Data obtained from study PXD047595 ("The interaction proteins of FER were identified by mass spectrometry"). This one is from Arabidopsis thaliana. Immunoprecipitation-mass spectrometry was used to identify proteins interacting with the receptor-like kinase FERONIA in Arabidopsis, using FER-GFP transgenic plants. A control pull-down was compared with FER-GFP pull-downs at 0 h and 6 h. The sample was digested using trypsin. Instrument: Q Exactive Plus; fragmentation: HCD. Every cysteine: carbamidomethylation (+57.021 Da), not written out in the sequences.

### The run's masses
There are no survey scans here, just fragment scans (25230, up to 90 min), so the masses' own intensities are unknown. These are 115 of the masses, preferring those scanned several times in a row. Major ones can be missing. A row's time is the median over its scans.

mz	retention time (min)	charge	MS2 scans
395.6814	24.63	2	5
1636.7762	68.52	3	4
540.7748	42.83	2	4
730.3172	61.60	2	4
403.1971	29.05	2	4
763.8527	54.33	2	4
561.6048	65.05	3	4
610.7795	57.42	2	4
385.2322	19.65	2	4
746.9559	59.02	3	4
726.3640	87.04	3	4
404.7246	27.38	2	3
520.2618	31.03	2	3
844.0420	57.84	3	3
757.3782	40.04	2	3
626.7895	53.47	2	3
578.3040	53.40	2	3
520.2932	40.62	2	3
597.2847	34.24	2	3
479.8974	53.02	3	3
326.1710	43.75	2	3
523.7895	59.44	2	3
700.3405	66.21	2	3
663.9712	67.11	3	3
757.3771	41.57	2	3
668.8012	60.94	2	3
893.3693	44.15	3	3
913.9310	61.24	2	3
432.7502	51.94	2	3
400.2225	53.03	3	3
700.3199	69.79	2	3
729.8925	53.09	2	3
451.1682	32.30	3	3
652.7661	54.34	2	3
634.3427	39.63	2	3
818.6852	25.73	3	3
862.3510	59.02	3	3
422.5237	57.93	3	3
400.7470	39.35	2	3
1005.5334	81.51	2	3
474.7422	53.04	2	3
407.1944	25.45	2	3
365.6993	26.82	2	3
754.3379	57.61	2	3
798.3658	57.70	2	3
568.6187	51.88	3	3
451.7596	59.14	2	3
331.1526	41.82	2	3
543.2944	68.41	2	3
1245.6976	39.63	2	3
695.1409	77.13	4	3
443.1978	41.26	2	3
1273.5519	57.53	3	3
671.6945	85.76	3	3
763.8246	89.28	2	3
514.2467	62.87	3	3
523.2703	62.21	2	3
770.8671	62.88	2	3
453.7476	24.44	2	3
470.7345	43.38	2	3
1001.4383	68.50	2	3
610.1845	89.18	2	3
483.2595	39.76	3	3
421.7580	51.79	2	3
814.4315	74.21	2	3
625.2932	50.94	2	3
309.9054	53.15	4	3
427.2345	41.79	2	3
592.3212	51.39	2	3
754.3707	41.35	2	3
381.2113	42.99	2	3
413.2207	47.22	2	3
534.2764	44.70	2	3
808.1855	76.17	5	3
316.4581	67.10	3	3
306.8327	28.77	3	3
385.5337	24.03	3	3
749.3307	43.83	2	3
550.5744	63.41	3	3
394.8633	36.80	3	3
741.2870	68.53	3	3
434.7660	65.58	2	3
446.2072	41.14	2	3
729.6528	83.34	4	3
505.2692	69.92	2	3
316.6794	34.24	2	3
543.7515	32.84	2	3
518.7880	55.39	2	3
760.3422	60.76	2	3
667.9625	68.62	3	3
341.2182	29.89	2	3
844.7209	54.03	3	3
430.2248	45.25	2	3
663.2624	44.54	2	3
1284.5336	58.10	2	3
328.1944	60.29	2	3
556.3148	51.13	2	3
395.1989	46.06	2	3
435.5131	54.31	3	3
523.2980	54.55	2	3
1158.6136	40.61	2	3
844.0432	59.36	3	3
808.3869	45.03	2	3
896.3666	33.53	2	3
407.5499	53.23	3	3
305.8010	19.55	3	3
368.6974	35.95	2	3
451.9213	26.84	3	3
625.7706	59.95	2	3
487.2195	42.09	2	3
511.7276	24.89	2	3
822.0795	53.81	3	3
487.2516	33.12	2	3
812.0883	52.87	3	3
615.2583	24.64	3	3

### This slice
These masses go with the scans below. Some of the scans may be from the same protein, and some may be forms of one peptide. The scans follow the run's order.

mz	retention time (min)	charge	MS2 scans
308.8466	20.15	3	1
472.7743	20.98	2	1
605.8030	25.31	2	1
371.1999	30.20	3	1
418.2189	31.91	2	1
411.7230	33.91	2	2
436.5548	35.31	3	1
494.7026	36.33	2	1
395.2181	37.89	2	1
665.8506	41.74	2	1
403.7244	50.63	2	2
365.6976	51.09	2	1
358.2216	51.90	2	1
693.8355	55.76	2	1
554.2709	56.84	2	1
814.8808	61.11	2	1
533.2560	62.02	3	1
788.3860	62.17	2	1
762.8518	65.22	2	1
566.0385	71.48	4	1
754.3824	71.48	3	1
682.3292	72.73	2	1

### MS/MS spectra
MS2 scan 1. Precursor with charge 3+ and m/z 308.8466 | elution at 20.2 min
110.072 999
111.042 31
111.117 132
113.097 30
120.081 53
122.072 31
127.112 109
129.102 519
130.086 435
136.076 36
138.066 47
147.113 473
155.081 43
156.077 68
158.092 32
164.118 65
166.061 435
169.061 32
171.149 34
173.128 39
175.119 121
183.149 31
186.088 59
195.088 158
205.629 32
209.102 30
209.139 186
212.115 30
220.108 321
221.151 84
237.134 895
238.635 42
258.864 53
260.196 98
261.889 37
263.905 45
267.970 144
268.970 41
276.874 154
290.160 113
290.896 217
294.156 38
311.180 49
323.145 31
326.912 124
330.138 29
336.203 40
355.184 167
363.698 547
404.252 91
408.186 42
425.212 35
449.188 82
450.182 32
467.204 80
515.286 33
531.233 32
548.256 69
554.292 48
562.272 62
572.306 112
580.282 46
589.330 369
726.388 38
ID: VVHGQGSIK
Confidence in the match: very strong
Source protein: ATP synthase protein YMF19 (YMF19, P93303)
Ions assigned: immonium H 110.07, y1-18 129.10, y1-17 130.09, y1 147.11, a2 171.15, y2 260.20, VHG internal 294.16, HGQ internal 323.15, GQGS internal 330.14, b3 336.20, y7-17(2+) 355.18, y7(2+) 363.70, y4 404.25, y5-17 515.29, y6-17 572.31, y6 589.33, y7 726.39

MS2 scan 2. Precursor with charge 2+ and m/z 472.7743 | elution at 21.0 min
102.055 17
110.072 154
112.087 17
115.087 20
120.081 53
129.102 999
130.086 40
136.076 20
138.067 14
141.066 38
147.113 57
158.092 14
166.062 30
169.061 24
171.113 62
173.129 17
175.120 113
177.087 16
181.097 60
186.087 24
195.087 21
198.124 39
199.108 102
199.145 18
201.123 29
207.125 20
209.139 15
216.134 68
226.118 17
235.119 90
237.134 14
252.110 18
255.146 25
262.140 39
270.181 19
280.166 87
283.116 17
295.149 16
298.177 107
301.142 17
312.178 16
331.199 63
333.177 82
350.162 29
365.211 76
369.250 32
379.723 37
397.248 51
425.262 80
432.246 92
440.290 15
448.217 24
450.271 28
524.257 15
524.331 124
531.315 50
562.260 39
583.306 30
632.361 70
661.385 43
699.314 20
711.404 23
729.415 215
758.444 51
ID: SKPTVVADK
Confidence in the match: very strong
Source protein: Dihydrolipoyllysine-residue acetyltransferase component 4 of pyruvate dehydrogenase complex, chloroplastic (LTA2, Q9SQI8)
Ions assigned: y1-18 129.10, y1-17 130.09, y1 147.11, b2-18 198.12, b2-17 199.11, b2 216.13, y2 262.14, VVA internal 270.18, b6-17(2+) 298.18, y3 333.18, y7(2+) 365.21, PTVV internal 397.25, y4 432.25, y5 531.32, PTVVAD internal 583.31, y6 632.36, y7-18 711.40, y7 729.42

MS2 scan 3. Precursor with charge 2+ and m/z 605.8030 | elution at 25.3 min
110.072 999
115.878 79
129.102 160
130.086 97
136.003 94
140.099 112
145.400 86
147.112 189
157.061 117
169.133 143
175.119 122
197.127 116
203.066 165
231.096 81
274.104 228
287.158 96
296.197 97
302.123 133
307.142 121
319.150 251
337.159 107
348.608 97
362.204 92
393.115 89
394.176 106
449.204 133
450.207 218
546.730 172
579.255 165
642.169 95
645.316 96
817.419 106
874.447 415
ID: AQHPVVNASCK
Confidence in the match: very strong
Source protein: Dihydrolipoyllysine-residue acetyltransferase component 4 of pyruvate dehydrogenase complex, chloroplastic (LTA2, Q9SQI8)
Ions assigned: immonium H 110.07, y1-18 129.10, y1-17 130.09, y1 147.11, PV-28 internal 169.13, PV internal 197.13, PVV internal 296.20, y2 307.14, b3-18 319.15, b3 337.16, y3 394.18, y5 579.26, b8 817.42, y8 874.45

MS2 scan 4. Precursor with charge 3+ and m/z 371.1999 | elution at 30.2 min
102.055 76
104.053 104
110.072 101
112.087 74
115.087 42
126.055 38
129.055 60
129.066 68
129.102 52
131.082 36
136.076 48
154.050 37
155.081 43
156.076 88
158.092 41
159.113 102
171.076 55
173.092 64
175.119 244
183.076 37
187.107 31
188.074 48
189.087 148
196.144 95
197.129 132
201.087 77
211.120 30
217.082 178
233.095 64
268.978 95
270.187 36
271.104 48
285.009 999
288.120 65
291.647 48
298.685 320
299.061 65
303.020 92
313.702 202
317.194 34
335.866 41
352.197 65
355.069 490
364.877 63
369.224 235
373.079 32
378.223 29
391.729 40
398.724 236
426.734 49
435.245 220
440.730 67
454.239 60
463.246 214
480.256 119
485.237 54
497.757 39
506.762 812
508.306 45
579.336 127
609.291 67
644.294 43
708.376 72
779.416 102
ID: VSEAEARPPR
Confidence in the match: very strong
Source protein: RNA-binding protein CP29B, chloroplastic (CP29B, Q9ZUU4) (or a close relative)
Ions assigned: immonium E 102.06, immonium R-17 112.09, y1-17 158.09, a2 159.11, y1 175.12, b2 187.11, SEA internal 288.12, y5(2+) 298.69, y3-17 352.20, y3 369.22, y7(2+) 398.72, y8-18(2+) 454.24, y8(2+) 463.25, y9-18(2+) 497.76, y9(2+) 506.76, y5-17 579.34, y6-17 708.38, y7-17 779.42

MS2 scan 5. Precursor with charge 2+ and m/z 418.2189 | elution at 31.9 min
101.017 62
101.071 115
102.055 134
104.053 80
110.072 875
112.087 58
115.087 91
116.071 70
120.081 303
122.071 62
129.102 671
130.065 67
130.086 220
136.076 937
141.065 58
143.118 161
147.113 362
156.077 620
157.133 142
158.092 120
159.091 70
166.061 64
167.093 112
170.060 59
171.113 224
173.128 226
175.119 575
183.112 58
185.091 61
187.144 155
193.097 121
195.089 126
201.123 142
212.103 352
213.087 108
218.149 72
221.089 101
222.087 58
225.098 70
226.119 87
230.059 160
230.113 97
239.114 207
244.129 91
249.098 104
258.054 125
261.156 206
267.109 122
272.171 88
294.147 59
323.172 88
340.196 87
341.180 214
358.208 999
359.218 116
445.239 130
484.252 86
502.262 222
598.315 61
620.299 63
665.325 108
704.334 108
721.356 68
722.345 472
ID: IGYGSPNK
Confidence in the match: very strong
Source protein: Transketolase-1, chloroplastic (TKL-1, Q8RWV0) (or a close relative)
Ions assigned: y1-18 129.10, y1-17 130.09, immonium Y 136.08, a2 143.12, y1 147.11, b2 171.11, y2-17 244.13, y2 261.16, y3-18 340.20, y3-17 341.18, y3 358.21, y4 445.24, y5-18 484.25, y5 502.26, y6 665.33, y7-18 704.33, y7 722.35

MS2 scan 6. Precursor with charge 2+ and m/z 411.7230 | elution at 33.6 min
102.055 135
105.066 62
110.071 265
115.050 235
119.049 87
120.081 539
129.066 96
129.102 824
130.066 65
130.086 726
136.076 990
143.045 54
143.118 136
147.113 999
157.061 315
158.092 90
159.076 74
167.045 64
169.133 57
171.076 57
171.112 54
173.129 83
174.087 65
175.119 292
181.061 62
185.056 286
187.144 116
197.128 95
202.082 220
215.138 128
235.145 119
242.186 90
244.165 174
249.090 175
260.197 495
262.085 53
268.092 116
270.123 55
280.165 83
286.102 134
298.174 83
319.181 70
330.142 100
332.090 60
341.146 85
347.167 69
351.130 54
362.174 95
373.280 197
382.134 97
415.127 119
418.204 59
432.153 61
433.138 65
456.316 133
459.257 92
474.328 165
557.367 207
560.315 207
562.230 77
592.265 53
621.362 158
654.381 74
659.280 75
ID: SNM(ox)TLLK
Confidence in the match: very strong
Source protein: Transketolase-1, chloroplastic (TKL-1, Q8RWV0)
Ions assigned: y1-18 129.10, y1-17 130.09, y1 147.11, a2 174.09, b2-17 185.06, b2 202.08, y2-18 242.19, y2 260.20, b3-17 332.09, M(ox)TL internal 362.17, y3 373.28, b4-18 432.15, b4-17 433.14, y4-18 456.32, y4 474.33, y5-64 557.37, y5 621.36

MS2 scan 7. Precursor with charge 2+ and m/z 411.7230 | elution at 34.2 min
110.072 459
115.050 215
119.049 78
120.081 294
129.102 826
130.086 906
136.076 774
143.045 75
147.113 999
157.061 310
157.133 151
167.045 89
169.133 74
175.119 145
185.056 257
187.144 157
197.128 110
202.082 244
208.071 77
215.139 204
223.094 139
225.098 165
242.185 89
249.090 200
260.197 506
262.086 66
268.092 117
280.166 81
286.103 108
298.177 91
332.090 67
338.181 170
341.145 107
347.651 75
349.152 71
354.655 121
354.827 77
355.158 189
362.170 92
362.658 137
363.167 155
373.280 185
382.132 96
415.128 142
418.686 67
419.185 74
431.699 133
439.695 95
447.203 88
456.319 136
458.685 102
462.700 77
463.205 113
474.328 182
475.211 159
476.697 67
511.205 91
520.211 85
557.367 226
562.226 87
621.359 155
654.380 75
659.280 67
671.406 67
Same precursor as scan 6. Recurring here: that scan's b2, y1, y2, y3, y4 and y5.
ID: SNM(ox)TLLK
Confidence in the match: very strong
Source protein: Transketolase-1, chloroplastic (TKL-1, Q8RWV0)
Ions assigned: y1-18 129.10, y1-17 130.09, y1 147.11, b2-17 185.06, b2 202.08, y2-18 242.19, y2 260.20, b3-17 332.09, y3 373.28, y4-18 456.32, y4 474.33, y5-64 557.37, y5 621.36, y6-64 671.41

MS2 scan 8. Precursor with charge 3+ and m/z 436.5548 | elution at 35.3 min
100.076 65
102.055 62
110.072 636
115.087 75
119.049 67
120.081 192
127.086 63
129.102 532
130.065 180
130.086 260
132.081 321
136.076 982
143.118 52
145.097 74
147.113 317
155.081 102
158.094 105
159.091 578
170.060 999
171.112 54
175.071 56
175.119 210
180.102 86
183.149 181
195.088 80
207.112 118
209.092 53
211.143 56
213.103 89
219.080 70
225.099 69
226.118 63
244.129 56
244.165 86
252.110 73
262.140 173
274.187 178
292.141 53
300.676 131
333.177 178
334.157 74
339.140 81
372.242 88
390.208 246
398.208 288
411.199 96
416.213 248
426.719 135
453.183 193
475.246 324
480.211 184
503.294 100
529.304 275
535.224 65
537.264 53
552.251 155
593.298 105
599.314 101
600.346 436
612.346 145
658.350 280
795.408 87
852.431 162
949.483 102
ID: WATPGHEERPK
Confidence in the match: very strong
Source protein: hypothetical protein (AT9943_LOCUS9219, A0A7G2EJD8)
Ions assigned: immonium E 102.06, immonium H 110.07, y1-18 129.10, y1-17 130.09, y1 147.11, immonium W 159.09, y2 244.17, PGH internal 292.14, y6(2+) 398.21, y7(2+) 426.72, y8(2+) 475.25, y4 529.30, HEER internal 552.25, y5 658.35, y6 795.41, y7 852.43, y8 949.48

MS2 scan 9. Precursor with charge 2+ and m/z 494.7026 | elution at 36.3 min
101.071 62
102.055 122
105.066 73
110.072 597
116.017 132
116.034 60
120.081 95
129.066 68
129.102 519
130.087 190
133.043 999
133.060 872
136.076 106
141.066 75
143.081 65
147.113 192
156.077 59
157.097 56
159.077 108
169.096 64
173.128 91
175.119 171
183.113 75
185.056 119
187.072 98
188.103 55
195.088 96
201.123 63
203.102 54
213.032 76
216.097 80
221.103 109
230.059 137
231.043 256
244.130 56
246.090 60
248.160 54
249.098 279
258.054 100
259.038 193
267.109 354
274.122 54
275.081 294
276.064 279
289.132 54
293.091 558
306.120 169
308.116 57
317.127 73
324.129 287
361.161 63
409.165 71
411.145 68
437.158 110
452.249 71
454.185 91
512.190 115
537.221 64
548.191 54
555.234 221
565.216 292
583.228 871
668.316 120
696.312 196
ID: EHGMGAICN
Confidence in the match: very strong
Source protein: Transketolase-1, chloroplastic (TKL-1, Q8RWV0) (or a close relative)
Ions assigned: GA-28 internal 101.07, a1 102.06, immonium H 110.07, y1-17 116.03, GA internal 129.07, immonium C(cam) 133.04, y1 133.06, HG internal 195.09, GMG internal 246.09, b2-18 249.10, b2 267.11, IC internal 274.12, y2-18 275.08, y2-17 276.06, y2 293.09, b3-18 306.12, GMGA internal 317.13, b3 324.13, b4-18 437.16, b5 512.19, a6 555.23, b6-18 565.22, b6 583.23, a7 668.32, b7 696.31

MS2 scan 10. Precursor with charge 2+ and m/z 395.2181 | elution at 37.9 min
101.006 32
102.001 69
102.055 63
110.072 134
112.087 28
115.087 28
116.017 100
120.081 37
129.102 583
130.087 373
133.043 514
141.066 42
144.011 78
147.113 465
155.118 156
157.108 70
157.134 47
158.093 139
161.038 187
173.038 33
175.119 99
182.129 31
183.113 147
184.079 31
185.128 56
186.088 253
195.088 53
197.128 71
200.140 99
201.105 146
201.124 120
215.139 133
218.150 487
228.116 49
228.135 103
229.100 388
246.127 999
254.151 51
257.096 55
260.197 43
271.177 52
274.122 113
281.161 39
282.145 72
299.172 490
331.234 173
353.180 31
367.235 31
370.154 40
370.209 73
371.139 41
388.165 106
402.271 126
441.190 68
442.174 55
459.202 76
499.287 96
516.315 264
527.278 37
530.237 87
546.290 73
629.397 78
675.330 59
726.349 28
ID: CLNALAK
Confidence in the match: very strong
Source protein: Transketolase-1, chloroplastic (TKL-1, Q8RWV0) (or a close relative)
Ions assigned: y1-18 129.10, y1-17 130.09, a1 133.04, y1 147.11, AL-28 internal 157.13, NA-28 internal 158.09, AL internal 185.13, NA internal 186.09, y2-18 200.14, y2-17 201.12, y2 218.15, LN internal 228.14, a2 246.13, b2 274.12, LNA internal 299.17, y3 331.23, b3-18 370.15, NALA internal 370.21, b3-17 371.14, b3 388.17, y4 402.27, b4-18 441.19, b4-17 442.17, b4 459.20, y5-17 499.29, y5 516.32, y6 629.40

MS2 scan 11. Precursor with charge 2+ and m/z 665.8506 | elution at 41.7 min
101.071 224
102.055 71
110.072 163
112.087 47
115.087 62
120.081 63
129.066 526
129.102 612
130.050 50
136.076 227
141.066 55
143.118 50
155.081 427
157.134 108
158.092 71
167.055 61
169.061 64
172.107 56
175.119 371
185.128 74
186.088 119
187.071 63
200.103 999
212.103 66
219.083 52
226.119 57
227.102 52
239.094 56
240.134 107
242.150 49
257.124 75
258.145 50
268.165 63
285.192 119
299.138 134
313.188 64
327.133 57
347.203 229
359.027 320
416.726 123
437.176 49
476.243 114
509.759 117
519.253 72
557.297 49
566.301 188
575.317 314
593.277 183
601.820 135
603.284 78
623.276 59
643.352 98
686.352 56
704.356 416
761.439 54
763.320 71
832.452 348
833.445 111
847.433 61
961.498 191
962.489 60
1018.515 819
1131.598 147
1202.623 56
ID: GAALGEKEVEATR
Confidence in the match: very strong
Source protein: Transketolase-1, chloroplastic (TKL-1, Q8RWV0) (or a close relative)
Ions assigned: a2 101.07, immonium E 102.06, immonium R-17 112.09, b2 129.07, AL-28 internal 157.13, y1-17 158.09, GE-18 internal 169.06, a3 172.11, y1 175.12, AL internal 185.13, GE internal 187.07, b3 200.10, EK-18 internal 240.13, ALG internal 242.15, EK internal 258.15, a4 285.19, b4 313.19, y3 347.20, y7(2+) 416.73, y4 476.24, y9(2+) 509.76, y5-18 557.30, y10(2+) 566.30, y5 575.32, y11(2+) 601.82, y6-18 686.35, y6 704.36, y7 832.45, y8 961.50, y9 1018.52, y10 1131.60, y11 1202.62

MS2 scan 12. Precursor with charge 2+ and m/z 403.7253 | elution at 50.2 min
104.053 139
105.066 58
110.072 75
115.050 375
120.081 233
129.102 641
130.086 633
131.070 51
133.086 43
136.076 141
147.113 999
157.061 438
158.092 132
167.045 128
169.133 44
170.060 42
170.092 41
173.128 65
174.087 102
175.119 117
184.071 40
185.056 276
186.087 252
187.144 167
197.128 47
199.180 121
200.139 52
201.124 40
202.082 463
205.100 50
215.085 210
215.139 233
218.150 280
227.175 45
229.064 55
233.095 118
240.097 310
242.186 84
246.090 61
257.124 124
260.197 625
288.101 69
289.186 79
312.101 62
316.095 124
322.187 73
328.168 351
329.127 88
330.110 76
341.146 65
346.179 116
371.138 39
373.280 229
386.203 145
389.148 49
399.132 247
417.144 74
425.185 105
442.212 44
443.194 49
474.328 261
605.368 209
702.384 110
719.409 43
Compared with scan 6, the neutral mass is about 16.00 Da lighter. Shared peaks include that scan's b2, y1, y2, y3 and y4. Shifted by that mass: scan 6's y5 to 605.37.
ID: SNMTLLK
Confidence in the match: very strong
Source protein: Transketolase-1, chloroplastic (TKL-1, Q8RWV0)
Ions assigned: immonium M 104.05, y1-18 129.10, y1-17 130.09, y1 147.11, a2 174.09, b2-18 184.07, b2-17 185.06, b2 202.08, y2-18 242.19, y2 260.20, b3-17 316.10, MTL-18 internal 328.17, MTL internal 346.18, y3 373.28, b4-17 417.14, y4 474.33, y5 605.37, y6-17 702.38, y6 719.41

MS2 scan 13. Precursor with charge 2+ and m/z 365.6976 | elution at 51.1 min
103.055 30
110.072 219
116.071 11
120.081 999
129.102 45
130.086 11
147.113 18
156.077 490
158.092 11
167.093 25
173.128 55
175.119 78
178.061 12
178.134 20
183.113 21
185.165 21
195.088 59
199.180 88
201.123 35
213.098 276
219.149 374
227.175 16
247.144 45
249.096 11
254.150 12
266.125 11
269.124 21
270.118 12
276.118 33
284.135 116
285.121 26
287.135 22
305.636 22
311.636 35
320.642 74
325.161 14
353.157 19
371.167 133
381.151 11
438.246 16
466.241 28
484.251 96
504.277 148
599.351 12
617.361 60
ID: FVLSAGH
Confidence in the match: very strong
Source protein: Transketolase-1, chloroplastic (TKL-1, Q8RWV0) (or a close relative)
Ions assigned: immonium H 110.07, immonium F 120.08, y1 156.08, LS-28 internal 173.13, LS-18 internal 183.11, y2-18 195.09, LS internal 201.12, y2 213.10, a2 219.15, b2 247.14, y3-18 266.13, y3 284.14, y4-18 353.16, y4 371.17, y5-18 466.24, y5 484.25

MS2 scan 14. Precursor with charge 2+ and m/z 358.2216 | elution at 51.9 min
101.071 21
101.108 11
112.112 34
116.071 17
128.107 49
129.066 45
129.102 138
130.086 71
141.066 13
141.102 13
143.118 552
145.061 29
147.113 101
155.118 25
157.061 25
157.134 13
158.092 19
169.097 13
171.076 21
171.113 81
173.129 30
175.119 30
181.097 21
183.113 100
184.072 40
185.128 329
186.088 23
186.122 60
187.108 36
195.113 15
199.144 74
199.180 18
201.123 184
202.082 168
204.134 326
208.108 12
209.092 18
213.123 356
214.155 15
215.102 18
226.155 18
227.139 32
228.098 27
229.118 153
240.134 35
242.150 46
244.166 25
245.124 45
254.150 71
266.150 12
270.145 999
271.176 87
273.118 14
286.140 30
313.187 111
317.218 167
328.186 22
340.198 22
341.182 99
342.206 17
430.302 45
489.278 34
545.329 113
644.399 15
ID: AVDLLGK
Confidence in the match: very strong
Source protein: ATP synthase protein YMF19 (YMF19, P93303) (or a close relative)
Ions assigned: immonium K 101.11, y1-18 129.10, y1-17 130.09, a2 143.12, y1 147.11, b2 171.11, y2-18 186.12, y2-17 187.11, y2 204.13, b3 286.14, y3 317.22, VDL internal 328.19, y4 430.30, y5 545.33, y6 644.40

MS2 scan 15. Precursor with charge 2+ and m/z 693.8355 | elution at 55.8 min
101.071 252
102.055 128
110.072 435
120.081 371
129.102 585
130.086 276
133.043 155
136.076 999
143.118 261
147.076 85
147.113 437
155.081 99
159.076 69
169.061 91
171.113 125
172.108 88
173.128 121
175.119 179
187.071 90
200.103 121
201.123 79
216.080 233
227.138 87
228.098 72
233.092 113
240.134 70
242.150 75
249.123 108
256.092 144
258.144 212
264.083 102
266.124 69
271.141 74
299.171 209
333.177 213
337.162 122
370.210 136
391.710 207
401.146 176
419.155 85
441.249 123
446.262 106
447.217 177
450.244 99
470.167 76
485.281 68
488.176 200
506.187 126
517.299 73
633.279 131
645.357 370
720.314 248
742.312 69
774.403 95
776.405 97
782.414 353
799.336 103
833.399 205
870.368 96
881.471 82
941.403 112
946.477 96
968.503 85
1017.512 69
ID: AN(-nh3)SYSVHGAALGEK
Confidence in the match: moderate
Source protein: Transketolase-1, chloroplastic (TKL-1, Q8RWV0) (or a close relative), if the peptide is right
Ions assigned: immonium E 102.06, immonium H 110.07, y1-18 129.10, y1-17 130.09, immonium Y 136.08, LG-28 internal 143.12, y1 147.11, GE-28 internal 159.08, b2 169.06, LG internal 171.11, GE internal 187.07, GAA internal 200.10, a3 228.10, ALG internal 242.15, b3 256.09, y2-18 258.14, HGA internal 266.12, y3 333.18, HGAA internal 337.16, y8(2+) 391.71, b4-18 401.15, b4 419.16, y9(2+) 441.25, y4 446.26, b5-18 488.18, b5 506.19, y5 517.30, y7 645.36, b7 742.31, y8 782.41, b8 799.34, b9 870.37, y9 881.47, b10 941.40, y10 968.50

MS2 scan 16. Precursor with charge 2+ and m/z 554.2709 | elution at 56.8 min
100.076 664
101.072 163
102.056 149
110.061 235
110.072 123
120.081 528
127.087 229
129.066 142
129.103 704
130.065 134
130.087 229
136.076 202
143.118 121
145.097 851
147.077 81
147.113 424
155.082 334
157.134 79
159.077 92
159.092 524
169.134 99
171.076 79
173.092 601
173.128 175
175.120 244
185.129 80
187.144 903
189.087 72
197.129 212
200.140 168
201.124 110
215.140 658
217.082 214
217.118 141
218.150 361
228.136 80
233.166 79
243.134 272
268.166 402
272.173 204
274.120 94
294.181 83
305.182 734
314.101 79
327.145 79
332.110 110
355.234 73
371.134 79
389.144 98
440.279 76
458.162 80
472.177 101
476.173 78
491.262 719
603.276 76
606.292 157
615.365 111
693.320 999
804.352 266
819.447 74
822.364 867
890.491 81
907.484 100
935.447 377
ID: ATLESDWSAK
Confidence in the match: very strong
Source protein: Transketolase-1, chloroplastic (TKL-1, Q8RWV0)
Ions assigned: immonium E 102.06, y1-18 129.10, y1-17 130.09, a2 145.10, y1 147.11, b2-18 155.08, SA internal 159.08, immonium W 159.09, b2 173.09, TL-28 internal 187.14, ES-28 internal 189.09, TL-18 internal 197.13, y2-18 200.14, y2-17 201.12, TL internal 215.14, ES internal 217.08, y2 218.15, LE internal 243.13, b3-18 268.17, WS internal 274.12, y3 305.18, ESD-18 internal 314.10, ESD internal 332.11, SDW-18 internal 371.13, SDW internal 389.14, y4 491.26, y5 606.29, y6 693.32, y7-18 804.35, y7 822.36, y8 935.45

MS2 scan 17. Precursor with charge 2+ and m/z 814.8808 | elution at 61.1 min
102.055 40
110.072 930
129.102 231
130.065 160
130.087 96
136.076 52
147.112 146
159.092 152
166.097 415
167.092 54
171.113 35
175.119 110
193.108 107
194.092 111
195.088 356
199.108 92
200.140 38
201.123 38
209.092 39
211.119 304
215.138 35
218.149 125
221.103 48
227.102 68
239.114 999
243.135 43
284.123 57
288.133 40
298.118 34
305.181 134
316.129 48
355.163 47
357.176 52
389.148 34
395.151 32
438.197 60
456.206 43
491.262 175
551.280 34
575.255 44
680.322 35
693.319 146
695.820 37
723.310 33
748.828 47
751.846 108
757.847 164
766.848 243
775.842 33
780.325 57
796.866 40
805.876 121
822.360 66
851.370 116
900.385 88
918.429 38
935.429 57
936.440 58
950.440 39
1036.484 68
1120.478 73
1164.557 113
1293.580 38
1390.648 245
Relative to scan 16, this peptide measures about 521.22 Da heavier. The peaks in common include that scan's y1, y2, y3, y4, y6 and y7.
ID: HTPEGATLESDWSAK
Confidence in the match: very strong
Source protein: Transketolase-1, chloroplastic (TKL-1, Q8RWV0)
Ions assigned: immonium E 102.06, immonium H 110.07, y1-18 129.10, y1-17 130.09, y1 147.11, immonium W 159.09, TP-28 internal 171.11, TP internal 199.11, y2-18 200.14, y2-17 201.12, PE-18 internal 209.09, a2 211.12, TL internal 215.14, y2 218.15, b2-18 221.10, PE internal 227.10, b2 239.11, LE internal 243.14, PEG internal 284.12, y3 305.18, PEGA internal 355.16, SDW internal 389.15, PEGAT internal 456.21, y4 491.26, b6-18 575.26, y6 693.32, y13(2+) 695.82, prec-18(2+) 805.88, y7 822.36, b9-18 918.43, b9 936.44, y9 1036.48, b11-18 1120.48, y11 1164.56, y12 1293.58, y13 1390.65

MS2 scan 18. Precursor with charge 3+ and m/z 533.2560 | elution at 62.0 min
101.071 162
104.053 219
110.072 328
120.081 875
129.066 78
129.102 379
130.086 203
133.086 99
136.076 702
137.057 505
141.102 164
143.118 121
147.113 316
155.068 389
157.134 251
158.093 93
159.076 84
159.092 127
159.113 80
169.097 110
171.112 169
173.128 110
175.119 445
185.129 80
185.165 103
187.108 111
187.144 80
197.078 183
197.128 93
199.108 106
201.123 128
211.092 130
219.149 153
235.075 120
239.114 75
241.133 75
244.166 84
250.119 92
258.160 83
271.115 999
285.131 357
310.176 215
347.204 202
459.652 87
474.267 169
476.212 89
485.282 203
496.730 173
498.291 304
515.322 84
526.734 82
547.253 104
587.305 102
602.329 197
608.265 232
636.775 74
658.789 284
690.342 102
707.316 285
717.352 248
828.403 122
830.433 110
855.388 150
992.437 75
ID: ALPTYTPESPGDATR, carrying a sodium ion in place of a proton (+21.982 Da) at an undetermined site
Confidence in the match: strong
Source protein: Transketolase-1, chloroplastic (TKL-1, Q8RWV0)
Ions assigned: immonium Y 136.08, a2 157.13, y1-17 158.09, y1 175.12, b2 185.13, y3 347.20, y9(2+) 476.21, y10(2+) 526.73, y11(2+) 608.27, y12(2+) 658.79, y13(2+) 707.32

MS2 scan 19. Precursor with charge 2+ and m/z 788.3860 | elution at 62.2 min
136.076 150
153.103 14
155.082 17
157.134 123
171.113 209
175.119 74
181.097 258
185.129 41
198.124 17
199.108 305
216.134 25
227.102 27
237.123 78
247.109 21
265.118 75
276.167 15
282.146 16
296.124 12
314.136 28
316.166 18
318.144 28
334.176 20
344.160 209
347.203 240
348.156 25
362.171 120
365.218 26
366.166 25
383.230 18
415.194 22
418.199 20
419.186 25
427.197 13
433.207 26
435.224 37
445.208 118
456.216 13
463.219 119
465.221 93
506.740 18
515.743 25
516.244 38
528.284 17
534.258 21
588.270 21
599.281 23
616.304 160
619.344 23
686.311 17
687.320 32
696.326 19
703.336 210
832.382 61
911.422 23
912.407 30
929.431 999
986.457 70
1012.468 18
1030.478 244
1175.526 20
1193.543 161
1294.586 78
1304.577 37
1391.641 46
Compared with scan 18, this peptide measures about 21.99 Da lighter. Shared peaks include that scan's b2, y1 and y3. Shifted by that mass, divided by the ion's charge: scan 18's y9(2+) to 465.22, y10(2+) to 515.74, y13(2+) to 696.33.
ID: ALPTYTPESPGDATR
Confidence in the match: very strong
Source protein: Transketolase-1, chloroplastic (TKL-1, Q8RWV0)
Ions assigned: immonium Y 136.08, PG internal 155.08, a2 157.13, PT-28 internal 171.11, y1 175.12, PT-18 internal 181.10, b2 185.13, PT internal 199.11, PE internal 227.10, TY-28 internal 237.12, TY-18 internal 247.11, TY internal 265.12, y2 276.17, PES-18 internal 296.12, PES internal 314.14, PTY-18 internal 344.16, y3 347.20, TYT-18 internal 348.16, PTY internal 362.17, b4-18 365.22, TYT internal 366.17, b4 383.23, y4-17 445.21, y9-18(2+) 456.22, PTYT internal 463.22, y9(2+) 465.22, y10-18(2+) 506.74, y10(2+) 515.74, b5-18 528.28, y11-18(2+) 588.27, y6-17 599.28, y6 616.30, y7-17 686.31, y13-18(2+) 687.32, y13(2+) 696.33, y7 703.34, y8 832.38, y9-18 911.42, y9-17 912.41, y9 929.43, y10-18 1012.47, y10 1030.48, y11-18 1175.53, y11 1193.54, y12 1294.59, y13 1391.64

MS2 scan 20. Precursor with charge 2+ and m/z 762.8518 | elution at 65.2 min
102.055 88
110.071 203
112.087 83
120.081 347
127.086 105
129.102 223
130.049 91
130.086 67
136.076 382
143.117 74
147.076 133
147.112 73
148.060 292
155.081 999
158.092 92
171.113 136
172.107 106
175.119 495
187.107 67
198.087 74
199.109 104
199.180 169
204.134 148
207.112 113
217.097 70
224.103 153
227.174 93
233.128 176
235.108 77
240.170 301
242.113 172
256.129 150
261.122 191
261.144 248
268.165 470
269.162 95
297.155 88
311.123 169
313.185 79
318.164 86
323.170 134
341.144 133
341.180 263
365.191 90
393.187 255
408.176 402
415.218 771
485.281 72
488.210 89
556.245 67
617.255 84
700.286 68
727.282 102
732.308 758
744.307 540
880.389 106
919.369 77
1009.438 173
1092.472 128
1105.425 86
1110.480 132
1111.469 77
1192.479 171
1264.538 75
ID: TPGHPENFETPGIE
Confidence in the match: very strong
Source protein: Transketolase-1, chloroplastic (TKL-1, Q8RWV0)
Ions assigned: immonium E 102.06, immonium H 110.07, immonium F 120.08, y1-18 130.05, y1 148.06, a2 171.11, b2 199.11, b3 256.13, y2 261.14, PGI internal 268.17, y3 318.16, PEN internal 341.14, a4 365.19, b4 393.19, y4 415.22, PENF internal 488.21, PENFE internal 617.26, b8 880.39, b9 1009.44, b10-18 1092.47, b10 1110.48

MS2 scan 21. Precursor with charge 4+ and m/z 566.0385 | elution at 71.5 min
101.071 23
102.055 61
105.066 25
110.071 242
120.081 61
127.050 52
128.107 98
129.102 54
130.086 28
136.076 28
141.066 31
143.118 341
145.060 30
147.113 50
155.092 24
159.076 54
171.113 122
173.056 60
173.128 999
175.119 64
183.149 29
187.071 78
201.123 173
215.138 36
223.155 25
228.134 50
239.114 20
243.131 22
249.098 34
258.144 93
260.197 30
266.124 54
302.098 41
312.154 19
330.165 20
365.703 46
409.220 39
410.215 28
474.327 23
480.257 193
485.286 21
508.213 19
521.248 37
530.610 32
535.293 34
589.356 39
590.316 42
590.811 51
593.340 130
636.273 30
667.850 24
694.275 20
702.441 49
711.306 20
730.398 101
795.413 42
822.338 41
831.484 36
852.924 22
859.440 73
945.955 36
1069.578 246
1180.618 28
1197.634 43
ID: SIGLGEDGPTHQPIEHIASFR
Confidence in the match: very strong
Source protein: Transketolase-1, chloroplastic (TKL-1, Q8RWV0)
Ions assigned: immonium Q 101.07, immonium E 102.06, immonium H 110.07, immonium F 120.08, AS-18 internal 141.07, IG-28 internal 143.12, DG-28 internal 145.06, AS internal 159.08, IG internal 171.11, DG internal 173.06, a2 173.13, y1 175.12, GE internal 187.07, b2 201.12, GLG internal 228.13, TH internal 239.11, b3 258.14, HQ internal 266.12, GED internal 302.10, y6(2+) 365.70, y3 409.22, y4 480.26, y14(3+) 530.61, y9(2+) 535.29, y10-18(2+) 590.32, y10-17(2+) 590.81, y5 593.34, y11(2+) 667.85, y6 730.40, y14(2+) 795.41, y15(2+) 852.92, y7 859.44, y17(2+) 945.96, y9 1069.58, y10-17 1180.62, y10 1197.63

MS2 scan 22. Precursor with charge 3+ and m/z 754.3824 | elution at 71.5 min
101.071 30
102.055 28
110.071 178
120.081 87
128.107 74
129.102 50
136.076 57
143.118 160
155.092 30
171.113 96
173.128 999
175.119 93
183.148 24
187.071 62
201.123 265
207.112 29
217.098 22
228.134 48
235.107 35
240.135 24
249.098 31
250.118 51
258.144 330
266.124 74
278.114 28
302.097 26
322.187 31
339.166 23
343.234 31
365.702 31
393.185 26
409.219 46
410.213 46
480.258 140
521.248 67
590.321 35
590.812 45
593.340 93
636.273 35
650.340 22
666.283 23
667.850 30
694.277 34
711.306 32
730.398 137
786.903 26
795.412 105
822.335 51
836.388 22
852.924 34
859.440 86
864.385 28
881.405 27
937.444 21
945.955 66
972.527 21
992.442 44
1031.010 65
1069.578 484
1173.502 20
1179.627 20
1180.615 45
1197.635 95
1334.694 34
Same neutral mass as scan 21, at another charge and at about the same time. Recurring here: scan 21's y6(2+), y7, y9, y10, y11(2+), y14(2+), y15(2+) and y17(2+).
ID: SIGLGEDGPTHQPIEHIASFR
Confidence in the match: very strong
Source protein: Transketolase-1, chloroplastic (TKL-1, Q8RWV0)
Ions assigned: immonium Q 101.07, immonium E 102.06, immonium H 110.07, immonium F 120.08, IG-28 internal 143.12, IG internal 171.11, a2 173.13, y1 175.12, GE internal 187.07, b2 201.12, SF-28 internal 207.11, SF-18 internal 217.10, GLG internal 228.13, SF internal 235.11, b3-18 240.14, b3 258.14, HQ internal 266.12, GED internal 302.10, y2 322.19, y6(2+) 365.70, GPTH internal 393.19, y3 409.22, y4 480.26, y10-18(2+) 590.32, y10-17(2+) 590.81, y5 593.34, y11(2+) 667.85, y6 730.40, y14-17(2+) 786.90, y14(2+) 795.41, y15(2+) 852.92, y7 859.44, y17-17(2+) 937.44, y17(2+) 945.96, y8 972.53, y19(2+) 1031.01, y9 1069.58, y10-18 1179.63, y10-17 1180.62, y10 1197.64, y11 1334.69

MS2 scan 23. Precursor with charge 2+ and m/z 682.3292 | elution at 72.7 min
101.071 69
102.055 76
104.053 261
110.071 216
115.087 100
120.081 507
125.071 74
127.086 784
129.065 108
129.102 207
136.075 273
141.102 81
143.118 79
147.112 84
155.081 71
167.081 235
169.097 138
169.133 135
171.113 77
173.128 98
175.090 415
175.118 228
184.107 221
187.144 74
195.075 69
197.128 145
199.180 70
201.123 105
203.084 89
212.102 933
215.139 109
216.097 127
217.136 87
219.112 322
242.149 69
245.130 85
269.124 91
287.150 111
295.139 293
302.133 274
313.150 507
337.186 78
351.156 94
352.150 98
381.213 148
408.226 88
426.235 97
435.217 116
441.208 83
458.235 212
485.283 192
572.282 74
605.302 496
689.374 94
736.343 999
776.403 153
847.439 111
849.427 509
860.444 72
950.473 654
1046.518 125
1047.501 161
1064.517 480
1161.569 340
ID: AMPNTLMFRPAD
Confidence in the match: very strong
Source protein: Transketolase-1, chloroplastic (TKL-1, Q8RWV0)
Ions assigned: immonium M 104.05, immonium F 120.08, PA-28 internal 141.10, PA internal 169.10, a2 175.09, PN-28 internal 184.11, TL-28 internal 187.14, TL-18 internal 197.13, b2 203.08, PN internal 212.10, TL internal 215.14, NT internal 216.10, LM-28 internal 217.14, LM internal 245.13, PNT-18 internal 295.14, y3 302.13, PNT internal 313.15, PNTL internal 426.24, MFR internal 435.22, y4-17 441.21, y4 458.24, y10-18(2+) 572.28, y5 605.30, y6 736.34, y7 849.43, y8 950.47, y9 1064.52, y10 1161.57

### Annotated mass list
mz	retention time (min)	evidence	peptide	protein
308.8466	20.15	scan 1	VVHGQGSIK	YMF19
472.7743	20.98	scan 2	SKPTVVADK	LTA2
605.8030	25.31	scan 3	AQHPVVNASCK	LTA2
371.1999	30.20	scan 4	VSEAEARPPR	CP29B (or a close relative)
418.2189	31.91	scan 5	IGYGSPNK	TKL-1 (or a close relative)
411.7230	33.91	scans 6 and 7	SNM(ox)TLLK	TKL-1
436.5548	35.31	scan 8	WATPGHEERPK	hypothetical protein (A0A7G2EJD8)
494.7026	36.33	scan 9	EHGMGAICN	TKL-1 (or a close relative)
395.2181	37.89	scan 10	CLNALAK	TKL-1 (or a close relative)
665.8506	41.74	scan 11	GAALGEKEVEATR	TKL-1 (or a close relative)
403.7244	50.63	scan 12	SNMTLLK	TKL-1
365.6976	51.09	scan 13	FVLSAGH	TKL-1 (or a close relative)
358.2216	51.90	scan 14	AVDLLGK	YMF19 (or a close relative)
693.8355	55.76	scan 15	AN(-nh3)SYSVHGAALGEK (uncertain)	TKL-1 (or a close relative), if the peptide is right
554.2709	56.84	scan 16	ATLESDWSAK	TKL-1
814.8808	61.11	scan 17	HTPEGATLESDWSAK	TKL-1
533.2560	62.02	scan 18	ALPTYTPESPGDATR and a sodium ion in place of a proton (+21.982 Da), position not fixed by the fragments	TKL-1
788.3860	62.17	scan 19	ALPTYTPESPGDATR	TKL-1
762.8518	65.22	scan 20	TPGHPENFETPGIE	TKL-1
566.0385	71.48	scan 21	SIGLGEDGPTHQPIEHIASFR	TKL-1
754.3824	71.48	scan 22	SIGLGEDGPTHQPIEHIASFR	TKL-1
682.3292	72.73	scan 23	AMPNTLMFRPAD	TKL-1

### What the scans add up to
- Scans 1 and 14: 2 peptides of ATP synthase protein YMF19 (YMF19, P93303). These scans cover residues 91-97 and 150-158 of its 158 residues. 1 of the peptides could also come from a close relative.
- Scans 2 and 3: 2 peptides of Dihydrolipoyllysine-residue acetyltransferase component 4 of pyruvate dehydrogenase complex, chloroplastic (LTA2, Q9SQI8). These scans cover residues 322-332 and 427-435 of its 480 residues.
- Scans 5, 6, 7, 9, 10, 11, 12, 13, 16, 17, 18, 19, 20, 21, 22 and 23: 12 peptides of Transketolase-1, chloroplastic (TKL-1, Q8RWV0). These scans cover residues 137-143, 175-188, 326-333, 341-353, 376-390, 420-434, 440-446, 461-467, 488-496 and 541-573 of its 741 residues. 5 of the peptides could also come from a close relative. Scan 15 may belong here too.